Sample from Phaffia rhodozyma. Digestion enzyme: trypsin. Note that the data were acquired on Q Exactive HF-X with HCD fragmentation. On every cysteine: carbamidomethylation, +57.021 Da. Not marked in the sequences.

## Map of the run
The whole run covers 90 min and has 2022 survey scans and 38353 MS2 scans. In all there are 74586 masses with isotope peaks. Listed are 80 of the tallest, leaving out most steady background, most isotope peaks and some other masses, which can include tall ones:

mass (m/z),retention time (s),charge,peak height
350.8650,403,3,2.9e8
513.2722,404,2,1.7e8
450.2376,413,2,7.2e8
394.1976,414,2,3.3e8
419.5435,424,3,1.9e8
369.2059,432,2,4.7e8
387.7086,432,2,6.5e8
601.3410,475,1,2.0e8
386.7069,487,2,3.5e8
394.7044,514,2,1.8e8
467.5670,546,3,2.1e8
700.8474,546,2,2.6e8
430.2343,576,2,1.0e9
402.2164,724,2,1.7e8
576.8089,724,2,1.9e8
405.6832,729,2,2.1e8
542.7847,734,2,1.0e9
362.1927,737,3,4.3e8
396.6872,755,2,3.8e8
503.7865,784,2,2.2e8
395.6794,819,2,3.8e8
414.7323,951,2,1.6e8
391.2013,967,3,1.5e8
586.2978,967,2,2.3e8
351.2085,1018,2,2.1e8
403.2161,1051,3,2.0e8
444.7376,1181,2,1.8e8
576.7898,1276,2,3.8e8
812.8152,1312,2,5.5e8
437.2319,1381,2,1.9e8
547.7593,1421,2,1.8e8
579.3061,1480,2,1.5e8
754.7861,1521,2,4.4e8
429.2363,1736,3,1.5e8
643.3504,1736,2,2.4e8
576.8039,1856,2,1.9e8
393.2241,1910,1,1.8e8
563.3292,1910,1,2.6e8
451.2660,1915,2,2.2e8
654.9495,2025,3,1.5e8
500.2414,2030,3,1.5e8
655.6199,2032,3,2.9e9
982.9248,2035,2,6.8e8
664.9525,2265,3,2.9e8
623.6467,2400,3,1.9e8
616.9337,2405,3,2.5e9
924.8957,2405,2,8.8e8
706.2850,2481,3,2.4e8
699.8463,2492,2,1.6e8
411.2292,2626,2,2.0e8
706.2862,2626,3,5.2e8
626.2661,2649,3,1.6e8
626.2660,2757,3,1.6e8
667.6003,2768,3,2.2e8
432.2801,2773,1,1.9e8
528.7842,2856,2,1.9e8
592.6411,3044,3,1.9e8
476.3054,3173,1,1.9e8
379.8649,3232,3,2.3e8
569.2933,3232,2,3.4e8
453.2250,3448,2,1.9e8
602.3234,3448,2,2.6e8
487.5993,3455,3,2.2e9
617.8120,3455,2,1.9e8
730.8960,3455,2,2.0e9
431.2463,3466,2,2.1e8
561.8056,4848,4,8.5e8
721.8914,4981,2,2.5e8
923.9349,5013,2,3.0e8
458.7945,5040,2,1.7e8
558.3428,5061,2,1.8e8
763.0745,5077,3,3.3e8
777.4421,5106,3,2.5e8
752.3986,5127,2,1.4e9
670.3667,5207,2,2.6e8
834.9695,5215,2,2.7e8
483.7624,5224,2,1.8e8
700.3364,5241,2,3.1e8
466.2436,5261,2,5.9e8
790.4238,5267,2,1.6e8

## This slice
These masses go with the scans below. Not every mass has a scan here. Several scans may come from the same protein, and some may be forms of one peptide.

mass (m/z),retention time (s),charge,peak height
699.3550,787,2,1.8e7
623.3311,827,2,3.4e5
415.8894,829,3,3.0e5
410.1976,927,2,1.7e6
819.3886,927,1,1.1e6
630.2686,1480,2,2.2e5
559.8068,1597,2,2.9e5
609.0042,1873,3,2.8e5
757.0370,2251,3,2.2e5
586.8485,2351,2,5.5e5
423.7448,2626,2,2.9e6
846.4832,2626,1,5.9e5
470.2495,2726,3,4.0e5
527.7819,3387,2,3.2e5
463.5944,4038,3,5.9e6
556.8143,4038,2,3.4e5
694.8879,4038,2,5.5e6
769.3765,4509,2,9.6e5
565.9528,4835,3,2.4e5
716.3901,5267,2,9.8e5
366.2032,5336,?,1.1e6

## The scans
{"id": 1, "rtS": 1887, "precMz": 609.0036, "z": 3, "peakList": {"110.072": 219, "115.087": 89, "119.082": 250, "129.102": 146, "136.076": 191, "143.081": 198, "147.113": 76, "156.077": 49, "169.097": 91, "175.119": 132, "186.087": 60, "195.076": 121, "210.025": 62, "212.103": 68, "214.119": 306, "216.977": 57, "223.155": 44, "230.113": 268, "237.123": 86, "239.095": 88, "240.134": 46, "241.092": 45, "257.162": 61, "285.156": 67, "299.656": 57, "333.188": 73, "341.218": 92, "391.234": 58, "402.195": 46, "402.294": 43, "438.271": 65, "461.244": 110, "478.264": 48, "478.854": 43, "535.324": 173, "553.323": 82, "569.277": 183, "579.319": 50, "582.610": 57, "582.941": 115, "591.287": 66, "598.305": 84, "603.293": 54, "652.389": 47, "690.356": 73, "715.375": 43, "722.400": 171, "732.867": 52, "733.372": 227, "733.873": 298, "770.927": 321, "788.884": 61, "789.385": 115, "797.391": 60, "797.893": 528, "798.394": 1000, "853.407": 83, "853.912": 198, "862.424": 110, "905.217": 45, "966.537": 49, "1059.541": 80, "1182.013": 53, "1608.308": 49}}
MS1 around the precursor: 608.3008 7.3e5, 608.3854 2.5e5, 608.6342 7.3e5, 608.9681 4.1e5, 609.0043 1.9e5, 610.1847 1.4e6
Plausible peptides:
#1 AAAAPPPSVSK(+114.04)QAPPPPK: 90%
From: Equilibrative nucleoside transporter protein (A0A0F7SSF7, Phaffia rhodozyma)
Annotation: a2 (115.087), y1-H2O (129.102), b2 (143.081), y1 (147.113), b3 (214.119), int AAP (240.134), a4 (257.162), b4 (285.156), y3 (341.218), y4 (438.271), int PPPSV (478.264), y5 (535.324), y13^2 (722.400), y14^2 (770.927)

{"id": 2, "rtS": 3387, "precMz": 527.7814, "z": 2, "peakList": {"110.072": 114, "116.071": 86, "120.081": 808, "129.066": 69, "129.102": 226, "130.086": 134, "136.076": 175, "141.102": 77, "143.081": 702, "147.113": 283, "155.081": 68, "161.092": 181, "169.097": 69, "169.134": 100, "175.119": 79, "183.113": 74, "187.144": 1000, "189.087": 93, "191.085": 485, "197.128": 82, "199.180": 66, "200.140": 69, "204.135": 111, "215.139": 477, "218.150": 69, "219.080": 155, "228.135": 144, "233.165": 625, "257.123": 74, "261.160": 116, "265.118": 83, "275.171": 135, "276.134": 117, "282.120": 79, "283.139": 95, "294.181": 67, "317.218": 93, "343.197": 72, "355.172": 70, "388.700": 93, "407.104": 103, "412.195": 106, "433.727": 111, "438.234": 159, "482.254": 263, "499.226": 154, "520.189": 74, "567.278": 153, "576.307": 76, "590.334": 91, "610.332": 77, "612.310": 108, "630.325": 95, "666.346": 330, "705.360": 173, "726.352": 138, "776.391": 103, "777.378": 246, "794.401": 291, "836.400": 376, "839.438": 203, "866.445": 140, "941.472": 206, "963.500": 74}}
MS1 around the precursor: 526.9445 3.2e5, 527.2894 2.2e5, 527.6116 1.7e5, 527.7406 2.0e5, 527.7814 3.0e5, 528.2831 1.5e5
Plausible peptides:
#1 IFQVEYAGK: 99%
From: Proteasome subunit alpha type (A0A0F7SED7, Phaffia rhodozyma)
Annotation: Imm-F (120.081), y1-H2O (129.102), y1-NH3 (130.086), Imm-Y (136.076), y1 (147.113), y2 (204.135), a2 (233.165), b2 (261.160), y3 (275.171), y7-H2O^2 (388.700), y4 (438.234), y5 (567.278), y6 (666.346), y7-H2O (776.391), y7-NH3 (777.378), y7 (794.401), y8 (941.472)
Probably mixed in: SMMDCIVAK, 2+, precursor 527.74. Ions: y2 (218.150), b2 (219.080), y3 (317.218), y5 (590.334), y6 (705.360), y7 (836.400)

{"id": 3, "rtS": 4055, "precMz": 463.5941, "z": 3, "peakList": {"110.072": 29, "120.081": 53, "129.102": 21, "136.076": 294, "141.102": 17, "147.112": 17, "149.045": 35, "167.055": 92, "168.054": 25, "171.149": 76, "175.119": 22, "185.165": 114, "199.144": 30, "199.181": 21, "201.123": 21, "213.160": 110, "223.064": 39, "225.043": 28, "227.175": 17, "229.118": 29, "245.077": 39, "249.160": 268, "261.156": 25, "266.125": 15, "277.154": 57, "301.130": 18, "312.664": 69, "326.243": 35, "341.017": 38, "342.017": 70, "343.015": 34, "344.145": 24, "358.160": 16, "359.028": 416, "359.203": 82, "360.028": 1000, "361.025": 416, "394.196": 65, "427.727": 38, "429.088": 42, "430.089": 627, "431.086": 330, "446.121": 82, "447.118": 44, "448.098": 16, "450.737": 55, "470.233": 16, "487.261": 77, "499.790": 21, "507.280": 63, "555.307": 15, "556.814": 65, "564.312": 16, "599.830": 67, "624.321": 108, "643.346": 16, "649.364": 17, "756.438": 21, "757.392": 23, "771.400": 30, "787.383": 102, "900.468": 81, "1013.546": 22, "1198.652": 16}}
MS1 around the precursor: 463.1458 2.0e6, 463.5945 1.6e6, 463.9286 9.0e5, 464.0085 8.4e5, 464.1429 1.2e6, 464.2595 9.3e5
Plausible peptides:
#1 YIVLLYHQPSR: 99%
From: Pre-mrna branch site protein p14 (A0A0F7SJC5, Phaffia rhodozyma)
Annotation: Imm-H (110.072), Imm-Y (136.076), y1 (175.119), a2 (249.160), b2 (277.154), y5^2 (312.664), int IVL (326.243), y3 (359.203), y6^2 (394.196), y7^2 (450.737), y4-NH3 (470.233), y4 (487.261), y8^2 (507.280), b9-H2O^2 (555.307), y9^2 (556.814), b9^2 (564.312), y5 (624.321), y6 (787.383), y7 (900.468), y8 (1013.546)

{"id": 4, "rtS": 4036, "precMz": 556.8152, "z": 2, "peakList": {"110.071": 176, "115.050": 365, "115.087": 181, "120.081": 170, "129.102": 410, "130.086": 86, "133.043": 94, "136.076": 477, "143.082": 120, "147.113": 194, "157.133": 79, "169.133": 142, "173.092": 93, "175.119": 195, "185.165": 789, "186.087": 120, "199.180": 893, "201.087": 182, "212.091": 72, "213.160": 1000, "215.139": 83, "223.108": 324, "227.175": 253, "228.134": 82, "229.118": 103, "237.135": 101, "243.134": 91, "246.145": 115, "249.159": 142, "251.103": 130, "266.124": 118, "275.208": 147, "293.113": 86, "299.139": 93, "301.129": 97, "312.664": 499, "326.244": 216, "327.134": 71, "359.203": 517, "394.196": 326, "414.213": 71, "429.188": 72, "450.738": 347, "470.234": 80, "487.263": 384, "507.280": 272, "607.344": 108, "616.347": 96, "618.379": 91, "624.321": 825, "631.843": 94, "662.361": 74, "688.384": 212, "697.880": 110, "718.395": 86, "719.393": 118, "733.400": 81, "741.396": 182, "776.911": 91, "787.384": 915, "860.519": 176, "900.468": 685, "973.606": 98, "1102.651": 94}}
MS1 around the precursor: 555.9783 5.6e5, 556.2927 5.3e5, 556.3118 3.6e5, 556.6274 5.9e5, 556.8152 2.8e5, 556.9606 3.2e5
Against scan 3, the neutral mass is about 276.14 Da lighter. The two peak together, so the shorter may have broken off the longer in the ion source. Shared peaks include scan 3's y4, y5, y5^2, y6, y6^2, y7, y7^2 and y8^2.
Plausible peptides:
#1 VLLYHQPSR: 99%
From: Pre-mrna branch site protein p14 (A0A0F7SJC5, Phaffia rhodozyma)
Annotation: Imm-H (110.071), Imm-Y (136.076), y1 (175.119), a2 (185.165), int LL-CO (199.180), b2 (213.160), int LL (227.175), int HQ (266.124), int YH (301.129), y5^2 (312.664), b3 (326.244), y3 (359.203), y6^2 (394.196), int LYH (414.213), int YHQ (429.188), y7^2 (450.738), y4-NH3 (470.234), y4 (487.263), y8^2 (507.280), y5 (624.321), y6 (787.384), y7 (900.468)

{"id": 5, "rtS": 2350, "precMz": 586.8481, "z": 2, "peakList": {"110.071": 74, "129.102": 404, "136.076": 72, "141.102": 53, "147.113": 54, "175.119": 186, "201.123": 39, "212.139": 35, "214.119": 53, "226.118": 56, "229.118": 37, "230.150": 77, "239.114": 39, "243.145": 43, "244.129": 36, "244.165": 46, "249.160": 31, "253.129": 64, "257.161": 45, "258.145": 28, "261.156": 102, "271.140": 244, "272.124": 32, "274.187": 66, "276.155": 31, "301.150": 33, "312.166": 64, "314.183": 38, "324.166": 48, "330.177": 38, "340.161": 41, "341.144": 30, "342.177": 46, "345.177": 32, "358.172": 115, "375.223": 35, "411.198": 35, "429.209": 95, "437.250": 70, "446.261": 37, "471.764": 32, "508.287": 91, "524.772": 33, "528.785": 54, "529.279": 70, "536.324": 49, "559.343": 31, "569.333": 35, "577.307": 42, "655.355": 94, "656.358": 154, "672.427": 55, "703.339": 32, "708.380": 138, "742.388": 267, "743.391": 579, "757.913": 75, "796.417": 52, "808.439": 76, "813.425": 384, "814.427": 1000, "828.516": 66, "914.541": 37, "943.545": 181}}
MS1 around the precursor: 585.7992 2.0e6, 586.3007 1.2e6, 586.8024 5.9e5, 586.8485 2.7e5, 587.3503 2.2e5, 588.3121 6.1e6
Plausible peptides:
#1 TKDGVILAVEK: 90%
From: Proteasome subunit alpha type (A0A0F7SED7, Phaffia rhodozyma)
Annotation: y1-H2O (129.102), y1 (147.113), b2-H2O (212.139), b2 (230.150), y2-H2O (258.145), y2 (276.155), b3 (345.177), y3 (375.223), y4 (446.261), y10^2 (536.324), y5 (559.343), y6 (672.427), y8 (828.516), y9 (943.545)

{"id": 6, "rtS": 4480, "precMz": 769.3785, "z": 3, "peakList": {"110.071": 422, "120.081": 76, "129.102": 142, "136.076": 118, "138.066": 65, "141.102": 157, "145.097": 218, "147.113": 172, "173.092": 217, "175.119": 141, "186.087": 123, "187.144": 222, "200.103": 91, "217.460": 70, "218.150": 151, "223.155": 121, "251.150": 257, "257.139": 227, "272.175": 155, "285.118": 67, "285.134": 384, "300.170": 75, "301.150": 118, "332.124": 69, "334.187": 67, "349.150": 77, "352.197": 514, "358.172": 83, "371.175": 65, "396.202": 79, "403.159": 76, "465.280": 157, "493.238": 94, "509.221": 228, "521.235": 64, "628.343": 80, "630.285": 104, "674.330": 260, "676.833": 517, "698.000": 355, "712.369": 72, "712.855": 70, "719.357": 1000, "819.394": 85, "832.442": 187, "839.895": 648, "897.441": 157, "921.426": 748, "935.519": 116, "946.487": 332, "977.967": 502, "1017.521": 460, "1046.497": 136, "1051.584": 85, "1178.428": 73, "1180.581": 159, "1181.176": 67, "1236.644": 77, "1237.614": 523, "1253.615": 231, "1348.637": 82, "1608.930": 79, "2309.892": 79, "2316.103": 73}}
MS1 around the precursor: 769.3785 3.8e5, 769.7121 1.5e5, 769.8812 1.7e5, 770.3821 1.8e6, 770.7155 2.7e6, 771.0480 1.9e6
Plausible peptides:
#1 TLHLYPNDSRPDYSPEVFR: 90%
From: Equilibrative nucleoside transporter protein (A0A0F7SSF7, Phaffia rhodozyma)
Annotation: Imm-H (110.071), Imm-F (120.081), Imm-Y (136.076), y1 (175.119), a2 (187.144), b3-H2O (334.187), b3 (352.197), b4 (465.280), b5 (628.343), y11^2 (676.833), y17^3 (698.000), y14^2 (839.895), y7 (897.441), y15^2 (921.426), y16^2 (977.967), y17^2 (1046.497), b10-NH3 (1180.581)

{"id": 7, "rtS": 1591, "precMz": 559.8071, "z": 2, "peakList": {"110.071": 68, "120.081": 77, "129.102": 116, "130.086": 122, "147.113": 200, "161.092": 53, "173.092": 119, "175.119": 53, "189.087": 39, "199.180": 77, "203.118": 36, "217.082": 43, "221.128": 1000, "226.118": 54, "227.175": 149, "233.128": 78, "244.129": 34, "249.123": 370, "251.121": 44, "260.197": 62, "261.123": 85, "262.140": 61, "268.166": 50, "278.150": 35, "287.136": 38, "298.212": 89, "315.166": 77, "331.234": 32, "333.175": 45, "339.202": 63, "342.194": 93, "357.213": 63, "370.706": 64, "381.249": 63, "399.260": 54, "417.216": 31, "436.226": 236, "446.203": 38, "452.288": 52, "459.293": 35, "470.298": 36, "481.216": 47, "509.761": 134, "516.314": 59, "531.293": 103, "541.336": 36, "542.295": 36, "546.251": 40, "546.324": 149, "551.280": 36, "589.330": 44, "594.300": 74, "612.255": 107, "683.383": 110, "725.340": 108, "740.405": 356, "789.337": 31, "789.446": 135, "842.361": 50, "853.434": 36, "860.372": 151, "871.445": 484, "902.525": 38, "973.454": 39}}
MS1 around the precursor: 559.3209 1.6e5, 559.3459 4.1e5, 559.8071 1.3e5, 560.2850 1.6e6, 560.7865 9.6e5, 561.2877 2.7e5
Plausible peptides:
#1 DTISIK(+114.04)EAK: 55%
#2 none of these: 45%
From: 60S ribosomal export protein NMD3 (A0A0F7SHJ0, Phaffia rhodozyma), if the peptide is right
Annotation: y1-H2O (129.102), y1-NH3 (130.086), y1 (147.113), a2 (189.087), b2 (217.082), y4 (589.330), y6 (789.446), y7 (902.525)

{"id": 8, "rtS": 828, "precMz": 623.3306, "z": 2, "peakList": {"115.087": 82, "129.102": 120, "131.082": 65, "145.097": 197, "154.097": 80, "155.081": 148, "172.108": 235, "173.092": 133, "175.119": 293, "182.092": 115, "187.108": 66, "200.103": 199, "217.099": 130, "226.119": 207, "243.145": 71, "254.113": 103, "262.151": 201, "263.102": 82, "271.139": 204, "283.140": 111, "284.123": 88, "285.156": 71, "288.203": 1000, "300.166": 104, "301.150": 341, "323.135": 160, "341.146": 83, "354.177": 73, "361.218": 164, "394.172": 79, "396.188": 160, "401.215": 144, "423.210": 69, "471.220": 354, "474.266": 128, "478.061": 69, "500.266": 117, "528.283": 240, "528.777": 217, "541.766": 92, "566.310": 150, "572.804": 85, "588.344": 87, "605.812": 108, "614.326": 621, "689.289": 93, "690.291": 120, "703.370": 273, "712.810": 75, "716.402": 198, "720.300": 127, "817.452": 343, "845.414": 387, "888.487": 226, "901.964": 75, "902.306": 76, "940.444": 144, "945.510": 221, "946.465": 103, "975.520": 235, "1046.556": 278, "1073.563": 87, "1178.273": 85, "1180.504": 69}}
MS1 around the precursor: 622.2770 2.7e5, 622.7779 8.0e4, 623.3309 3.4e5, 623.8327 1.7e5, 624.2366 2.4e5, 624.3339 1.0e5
Plausible peptides:
#1 QAASATK(+114.04)ADIR: 99%
From: Pre-mrna branch site protein p14 (A0A0F7SJC5, Phaffia rhodozyma)
Annotation: int AT-CO (145.097), int AT-H2O (155.081), a2 (172.108), int AT (173.092), y1 (175.119), b2-H2O (182.092), b2 (200.103), a3 (243.145), b3-NH3 (254.113), b3 (271.139), y2 (288.203), int AASA (301.150), b4-NH3 (341.146), b9-NH3^2 (471.220), y4 (474.266), prec-H2O^2 (614.326), y5 (716.402), y6 (817.452), y7 (888.487), b9-H2O (940.444), y8 (975.520), y9 (1046.556)

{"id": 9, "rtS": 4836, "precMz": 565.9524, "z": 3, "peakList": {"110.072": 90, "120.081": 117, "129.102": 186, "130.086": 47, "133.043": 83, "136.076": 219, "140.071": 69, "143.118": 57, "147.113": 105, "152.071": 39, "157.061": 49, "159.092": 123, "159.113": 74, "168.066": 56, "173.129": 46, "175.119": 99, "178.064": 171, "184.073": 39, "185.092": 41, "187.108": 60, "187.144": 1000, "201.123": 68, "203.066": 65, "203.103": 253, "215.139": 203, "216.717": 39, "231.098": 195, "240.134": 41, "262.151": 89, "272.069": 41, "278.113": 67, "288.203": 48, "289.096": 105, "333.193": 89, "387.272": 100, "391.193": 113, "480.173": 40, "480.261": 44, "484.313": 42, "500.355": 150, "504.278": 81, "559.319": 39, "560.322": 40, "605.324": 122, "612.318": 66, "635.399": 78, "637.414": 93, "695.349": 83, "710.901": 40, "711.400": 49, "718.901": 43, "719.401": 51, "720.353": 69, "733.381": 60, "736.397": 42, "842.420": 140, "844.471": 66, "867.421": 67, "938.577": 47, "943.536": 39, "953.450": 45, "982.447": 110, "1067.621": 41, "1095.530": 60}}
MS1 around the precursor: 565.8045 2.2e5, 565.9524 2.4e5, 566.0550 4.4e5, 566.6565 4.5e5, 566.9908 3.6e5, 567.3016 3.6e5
Plausible peptides:
#1 TELEKLDFDTLESR: 99%
From: Proteasome subunit alpha type (A0A0F7SED7, Phaffia rhodozyma)
Annotation: Imm-F (120.081), y1 (175.119), a2 (203.103), b2 (231.098), y2 (262.151), y3 (391.193), int LEKL (484.313), y4 (504.278), y5 (605.324), y10^2 (612.318), y6 (720.353), y12^2 (733.381), y7 (867.421), y8 (982.447), y9 (1095.530)

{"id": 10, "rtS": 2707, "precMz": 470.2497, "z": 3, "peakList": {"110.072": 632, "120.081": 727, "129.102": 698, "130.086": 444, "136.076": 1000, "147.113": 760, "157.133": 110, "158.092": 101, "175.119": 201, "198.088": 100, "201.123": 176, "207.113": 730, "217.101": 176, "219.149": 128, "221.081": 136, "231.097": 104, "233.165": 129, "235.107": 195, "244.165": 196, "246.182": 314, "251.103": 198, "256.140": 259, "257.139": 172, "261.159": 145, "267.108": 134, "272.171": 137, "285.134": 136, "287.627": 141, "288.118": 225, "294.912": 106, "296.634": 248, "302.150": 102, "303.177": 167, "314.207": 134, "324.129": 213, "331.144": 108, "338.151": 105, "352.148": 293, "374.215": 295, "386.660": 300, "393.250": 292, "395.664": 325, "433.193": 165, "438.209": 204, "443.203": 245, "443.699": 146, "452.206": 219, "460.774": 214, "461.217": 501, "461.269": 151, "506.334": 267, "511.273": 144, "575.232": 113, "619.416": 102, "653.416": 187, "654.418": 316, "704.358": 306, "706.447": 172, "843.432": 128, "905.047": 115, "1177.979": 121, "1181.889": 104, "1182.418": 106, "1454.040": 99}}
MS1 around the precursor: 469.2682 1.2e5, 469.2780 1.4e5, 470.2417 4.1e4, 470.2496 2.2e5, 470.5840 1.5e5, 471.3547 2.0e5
Plausible peptides:
#1 (+42.01)-SHGHNQSIIFVK: 99%
From: Pre-mrna branch site protein p14 (A0A0F7SJC5, Phaffia rhodozyma)
Annotation: Imm-H (110.072), Imm-F (120.081), y1-H2O (129.102), y1-NH3 (130.086), y1 (147.113), b4^2 (231.097), y2 (246.182), b2 (267.108), b5^2 (288.118), int SII (314.207), b3 (324.129), b6^2 (352.148), b7-H2O^2 (386.660), y3 (393.250), b7^2 (395.664), b8-H2O^2 (443.203), b8^2 (452.206), y4 (506.334), b5 (575.232), y5 (619.416), y6 (706.447)

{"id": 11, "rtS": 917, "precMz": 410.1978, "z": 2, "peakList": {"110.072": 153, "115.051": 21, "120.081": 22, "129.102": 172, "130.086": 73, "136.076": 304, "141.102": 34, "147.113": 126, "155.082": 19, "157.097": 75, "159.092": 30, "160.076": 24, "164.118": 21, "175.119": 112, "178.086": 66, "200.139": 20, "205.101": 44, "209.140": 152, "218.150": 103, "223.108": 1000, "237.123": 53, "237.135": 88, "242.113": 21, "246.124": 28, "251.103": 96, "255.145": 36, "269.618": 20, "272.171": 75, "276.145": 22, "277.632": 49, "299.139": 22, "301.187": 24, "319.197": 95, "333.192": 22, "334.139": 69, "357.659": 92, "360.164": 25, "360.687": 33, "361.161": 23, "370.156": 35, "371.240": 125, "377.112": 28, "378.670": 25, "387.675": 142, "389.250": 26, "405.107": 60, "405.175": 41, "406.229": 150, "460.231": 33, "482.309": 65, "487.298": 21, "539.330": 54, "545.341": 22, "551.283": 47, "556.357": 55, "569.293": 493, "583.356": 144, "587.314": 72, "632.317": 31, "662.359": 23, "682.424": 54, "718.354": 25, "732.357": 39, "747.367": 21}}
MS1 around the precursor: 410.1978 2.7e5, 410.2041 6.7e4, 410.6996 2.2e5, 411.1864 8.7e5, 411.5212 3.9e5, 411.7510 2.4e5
Plausible peptides:
#1 SYYSTAK: 99%
From: Equilibrative nucleoside transporter protein (A0A0F7SSF7, Phaffia rhodozyma)
Annotation: y1-H2O (129.102), y1-NH3 (130.086), Imm-Y (136.076), y1 (147.113), y2-H2O (200.139), y2 (218.150), a2 (223.108), b2 (251.103), y5-H2O^2 (276.145), y3-H2O (301.187), y3 (319.197), y4 (406.229), y5-H2O (551.283), y5 (569.293), y6 (732.357)

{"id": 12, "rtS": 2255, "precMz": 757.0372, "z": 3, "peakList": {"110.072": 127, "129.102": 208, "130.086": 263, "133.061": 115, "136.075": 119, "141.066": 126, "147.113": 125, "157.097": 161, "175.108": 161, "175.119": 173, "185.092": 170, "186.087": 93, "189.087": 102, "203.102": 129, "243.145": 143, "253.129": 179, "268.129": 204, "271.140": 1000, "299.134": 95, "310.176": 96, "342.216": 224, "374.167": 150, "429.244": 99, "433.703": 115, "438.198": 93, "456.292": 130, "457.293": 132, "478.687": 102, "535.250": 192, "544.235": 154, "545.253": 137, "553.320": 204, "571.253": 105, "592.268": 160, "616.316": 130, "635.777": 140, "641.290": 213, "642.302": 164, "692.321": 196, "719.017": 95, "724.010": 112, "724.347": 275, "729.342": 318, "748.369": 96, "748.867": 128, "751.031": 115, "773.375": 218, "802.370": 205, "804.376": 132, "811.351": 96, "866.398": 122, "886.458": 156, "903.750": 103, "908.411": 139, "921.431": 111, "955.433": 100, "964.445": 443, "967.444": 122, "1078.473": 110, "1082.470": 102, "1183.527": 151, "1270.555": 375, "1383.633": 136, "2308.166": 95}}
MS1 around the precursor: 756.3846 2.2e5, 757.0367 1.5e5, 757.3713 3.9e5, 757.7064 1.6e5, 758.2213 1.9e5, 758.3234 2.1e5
Plausible peptides:
#1 VK(+114.04)SSEQLLSTDTHSGTSSYK: 99%
From: 60S ribosomal export protein NMD3 (A0A0F7SHJ0, Phaffia rhodozyma)
Annotation: Imm-H (110.072), y1-H2O (129.102), y1-NH3 (130.086), Imm-Y (136.075), y1 (147.113), int ST (189.087), y2 (310.176), b2 (342.216), b3 (429.244), y8^2 (433.703), y11^2 (592.268), y12^2 (635.777), y6 (642.302), y13^2 (692.321), y19^3 (724.010), y19^3+i (724.347), y7 (729.342), y14^2 (748.867), prec-H2O^3 (751.031), b6 (773.375), y15-NH3^2 (804.376), y8 (866.398), b7 (886.458), y18-H2O^2 (955.433), y18^2 (964.445), y9 (967.444), y10 (1082.470), y11 (1183.527), y12 (1270.555), y13 (1383.633)

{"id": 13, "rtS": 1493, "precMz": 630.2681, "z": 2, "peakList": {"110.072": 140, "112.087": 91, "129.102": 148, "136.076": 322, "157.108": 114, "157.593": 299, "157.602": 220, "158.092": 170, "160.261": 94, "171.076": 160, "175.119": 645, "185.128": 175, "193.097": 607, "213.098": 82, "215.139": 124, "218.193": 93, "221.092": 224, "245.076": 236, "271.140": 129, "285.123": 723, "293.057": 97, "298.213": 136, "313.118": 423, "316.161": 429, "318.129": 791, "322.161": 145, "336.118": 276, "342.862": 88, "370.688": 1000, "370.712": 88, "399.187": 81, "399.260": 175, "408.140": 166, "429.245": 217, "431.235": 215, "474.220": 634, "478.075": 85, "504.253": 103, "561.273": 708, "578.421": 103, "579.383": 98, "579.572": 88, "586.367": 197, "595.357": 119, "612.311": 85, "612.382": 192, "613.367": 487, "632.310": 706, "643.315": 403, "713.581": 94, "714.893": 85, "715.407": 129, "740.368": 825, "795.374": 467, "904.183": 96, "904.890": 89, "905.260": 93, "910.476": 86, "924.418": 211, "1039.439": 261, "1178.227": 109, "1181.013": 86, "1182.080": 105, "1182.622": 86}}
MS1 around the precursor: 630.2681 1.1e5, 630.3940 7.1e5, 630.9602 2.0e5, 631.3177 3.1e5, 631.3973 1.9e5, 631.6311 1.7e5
Plausible peptides:
#1 GYDEYAGSNQR: 99%
From: Equilibrative nucleoside transporter protein (A0A0F7SSF7, Phaffia rhodozyma)
Annotation: Imm-R-NH3 (112.087), Imm-Y (136.076), y1-H2O (157.108), y1-NH3 (158.092), y1 (175.119), a2 (193.097), b2 (221.092), b3 (336.118), int YDE (408.140), y4 (504.253), y5 (561.273), y6 (632.310), y7 (795.374), y8 (924.418), y9 (1039.439)

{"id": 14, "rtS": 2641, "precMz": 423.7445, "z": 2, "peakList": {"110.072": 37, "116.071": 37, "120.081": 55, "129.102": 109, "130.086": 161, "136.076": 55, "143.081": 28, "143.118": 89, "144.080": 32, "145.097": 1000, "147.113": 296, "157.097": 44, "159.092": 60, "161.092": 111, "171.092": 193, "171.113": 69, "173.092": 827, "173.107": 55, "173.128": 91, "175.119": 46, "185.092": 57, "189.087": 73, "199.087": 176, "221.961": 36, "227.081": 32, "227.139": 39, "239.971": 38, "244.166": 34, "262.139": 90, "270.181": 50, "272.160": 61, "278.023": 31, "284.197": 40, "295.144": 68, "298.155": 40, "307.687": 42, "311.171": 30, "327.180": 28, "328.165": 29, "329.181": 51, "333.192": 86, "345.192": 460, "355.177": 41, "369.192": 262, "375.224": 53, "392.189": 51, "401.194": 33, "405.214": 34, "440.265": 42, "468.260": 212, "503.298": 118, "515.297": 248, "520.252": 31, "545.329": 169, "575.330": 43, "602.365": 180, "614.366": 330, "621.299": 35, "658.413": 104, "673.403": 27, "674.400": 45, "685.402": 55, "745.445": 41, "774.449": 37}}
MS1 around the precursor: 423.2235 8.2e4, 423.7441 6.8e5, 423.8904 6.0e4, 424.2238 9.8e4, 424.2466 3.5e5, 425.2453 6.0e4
Plausible peptides:
#1 ATAVGK(+114.04)GK isolated at M+1: 90%
From: Proteasome subunit alpha type (A0A0F7SED7, Phaffia rhodozyma)
Annotation: y1-H2O (129.102), y1-NH3 (130.086), a2 (145.097), y1 (147.113), b2 (173.092), int TAV (272.160), int TAVG (329.181), y4 (503.298), y5 (602.365), y6 (673.403), y7 (774.449)

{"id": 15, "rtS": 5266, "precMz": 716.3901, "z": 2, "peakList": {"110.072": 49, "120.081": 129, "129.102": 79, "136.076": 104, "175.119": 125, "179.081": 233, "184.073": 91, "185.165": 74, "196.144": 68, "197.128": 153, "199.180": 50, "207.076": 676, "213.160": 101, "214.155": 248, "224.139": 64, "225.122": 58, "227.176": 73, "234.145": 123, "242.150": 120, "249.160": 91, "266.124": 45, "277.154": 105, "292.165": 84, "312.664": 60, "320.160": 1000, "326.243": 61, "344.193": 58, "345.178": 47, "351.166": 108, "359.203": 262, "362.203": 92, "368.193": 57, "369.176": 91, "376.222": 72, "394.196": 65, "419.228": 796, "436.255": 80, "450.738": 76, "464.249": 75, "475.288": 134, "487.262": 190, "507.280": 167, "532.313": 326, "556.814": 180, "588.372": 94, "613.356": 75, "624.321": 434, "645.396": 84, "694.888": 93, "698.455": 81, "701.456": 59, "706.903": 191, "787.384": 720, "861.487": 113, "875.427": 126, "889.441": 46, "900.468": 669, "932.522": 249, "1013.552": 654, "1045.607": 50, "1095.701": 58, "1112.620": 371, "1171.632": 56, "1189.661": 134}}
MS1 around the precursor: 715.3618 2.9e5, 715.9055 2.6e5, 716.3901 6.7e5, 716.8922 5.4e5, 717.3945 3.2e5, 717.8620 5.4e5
Against scan 3, this peptide measures about 43.01 Da heavier. The peaks in common include that scan's y5^2, y6, y6^2, y7, y7^2, y8, y8^2 and y9^2. Moved by the same mass: scan 3's b2 to 320.160.
Plausible peptides:
#1 (+43.01)-YIVLLYHQPSR: 90%
From: Pre-mrna branch site protein p14 (A0A0F7SJC5, Phaffia rhodozyma)
Annotation: Imm-H (110.072), Imm-Y (136.076), y1 (175.119), a1 (179.081), int IV-CO (185.165), int LL-CO (199.180), b1 (207.076), int IV (213.160), int LL (227.176), int LY-CO (249.160), int HQ (266.124), int LY (277.154), a2 (292.165), y5^2 (312.664), b2 (320.160), int IVL (326.243), y3 (359.203), y6^2 (394.196), b3 (419.228), y7^2 (450.738), y4 (487.262), y8^2 (507.280), b4 (532.313), y9^2 (556.814), y10^2 (613.356), y5 (624.321), b5 (645.396), y6 (787.384), y7 (900.468), y8 (1013.552), y9 (1112.620)

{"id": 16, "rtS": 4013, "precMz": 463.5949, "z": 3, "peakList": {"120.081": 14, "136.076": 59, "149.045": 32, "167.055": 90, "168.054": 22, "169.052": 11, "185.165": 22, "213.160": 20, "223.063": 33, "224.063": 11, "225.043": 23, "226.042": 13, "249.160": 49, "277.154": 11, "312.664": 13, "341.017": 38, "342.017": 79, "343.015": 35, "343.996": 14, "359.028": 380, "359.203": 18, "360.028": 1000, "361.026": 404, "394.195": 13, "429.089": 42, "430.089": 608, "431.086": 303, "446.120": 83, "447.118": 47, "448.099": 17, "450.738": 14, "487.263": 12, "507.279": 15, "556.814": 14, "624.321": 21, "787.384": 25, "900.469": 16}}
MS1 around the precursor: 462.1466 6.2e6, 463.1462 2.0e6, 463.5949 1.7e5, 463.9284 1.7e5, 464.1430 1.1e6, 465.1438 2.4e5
Same precursor as scan 3. The peaks in common include that scan's y5, y5^2, y6, y6^2, y7, y7^2, y8^2 and y9^2.
Plausible peptides:
#1 YIVLLYHQPSR: 90%
From: Pre-mrna branch site protein p14 (A0A0F7SJC5, Phaffia rhodozyma)
Annotation: Imm-Y (136.076), a2 (249.160), b2 (277.154), y5^2 (312.664), y3 (359.203), y6^2 (394.195), y7^2 (450.738), y4 (487.263), y8^2 (507.279), y9^2 (556.814), y5 (624.321), y6 (787.384), y7 (900.469)

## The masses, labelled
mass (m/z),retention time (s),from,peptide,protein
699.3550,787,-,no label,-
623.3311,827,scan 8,QAASATK(+114.04)ADIR,Pre-mrna branch site protein p14 (A0A0F7SJC5)
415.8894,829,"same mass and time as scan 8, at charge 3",QAASATK(+114.04)ADIR,Pre-mrna branch site protein p14 (A0A0F7SJC5)
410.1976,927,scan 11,SYYSTAK,Equilibrative nucleoside transporter protein (A0A0F7SSF7)
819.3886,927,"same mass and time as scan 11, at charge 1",SYYSTAK,Equilibrative nucleoside transporter protein (A0A0F7SSF7)
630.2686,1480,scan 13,GYDEYAGSNQR,Equilibrative nucleoside transporter protein (A0A0F7SSF7)
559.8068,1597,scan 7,DTISIK(+114.04)EAK (uncertain),"60S ribosomal export protein NMD3 (A0A0F7SHJ0), if the peptide is right"
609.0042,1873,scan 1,AAAAPPPSVSK(+114.04)QAPPPPK,Equilibrative nucleoside transporter protein (A0A0F7SSF7)
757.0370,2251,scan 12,VK(+114.04)SSEQLLSTDTHSGTSSYK,60S ribosomal export protein NMD3 (A0A0F7SHJ0)
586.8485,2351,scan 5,TKDGVILAVEK,Proteasome subunit alpha type (A0A0F7SED7)
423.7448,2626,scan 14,ATAVGK(+114.04)GK isolated at M+1,Proteasome subunit alpha type (A0A0F7SED7)
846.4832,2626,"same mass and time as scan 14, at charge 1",ATAVGK(+114.04)GK isolated at M+1,Proteasome subunit alpha type (A0A0F7SED7)
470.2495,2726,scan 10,(+42.01)-SHGHNQSIIFVK,Pre-mrna branch site protein p14 (A0A0F7SJC5)
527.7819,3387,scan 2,IFQVEYAGK,Proteasome subunit alpha type (A0A0F7SED7)
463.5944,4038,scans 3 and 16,YIVLLYHQPSR,Pre-mrna branch site protein p14 (A0A0F7SJC5)
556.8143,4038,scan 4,VLLYHQPSR,Pre-mrna branch site protein p14 (A0A0F7SJC5)
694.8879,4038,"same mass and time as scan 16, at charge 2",YIVLLYHQPSR,Pre-mrna branch site protein p14 (A0A0F7SJC5)
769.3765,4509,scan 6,TLHLYPNDSRPDYSPEVFR,Equilibrative nucleoside transporter protein (A0A0F7SSF7)
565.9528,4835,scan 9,TELEKLDFDTLESR,Proteasome subunit alpha type (A0A0F7SED7)
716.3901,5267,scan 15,(+43.01)-YIVLLYHQPSR,Pre-mrna branch site protein p14 (A0A0F7SJC5)
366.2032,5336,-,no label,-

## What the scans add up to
- Scans 1, 6, 11 and 13: 4 peptides of Equilibrative nucleoside transporter protein (A0A0F7SSF7, Phaffia rhodozyma). These scans cover residues 21-27, 218-228, 292-309 and 1194-1212 of its 1413 residues.
- Scans 2, 5, 9 and 14: 4 peptides of Proteasome subunit alpha type (A0A0F7SED7, Phaffia rhodozyma). These scans cover residues 21-29, 42-52, 162-169 and 174-187 of its 249 residues.
- Scans 3, 4, 8, 10, 15 and 16: 4 peptides of Pre-mrna branch site protein p14 (A0A0F7SJC5, Phaffia rhodozyma). These scans cover residues 2-13 and 75-96 of its 113 residues.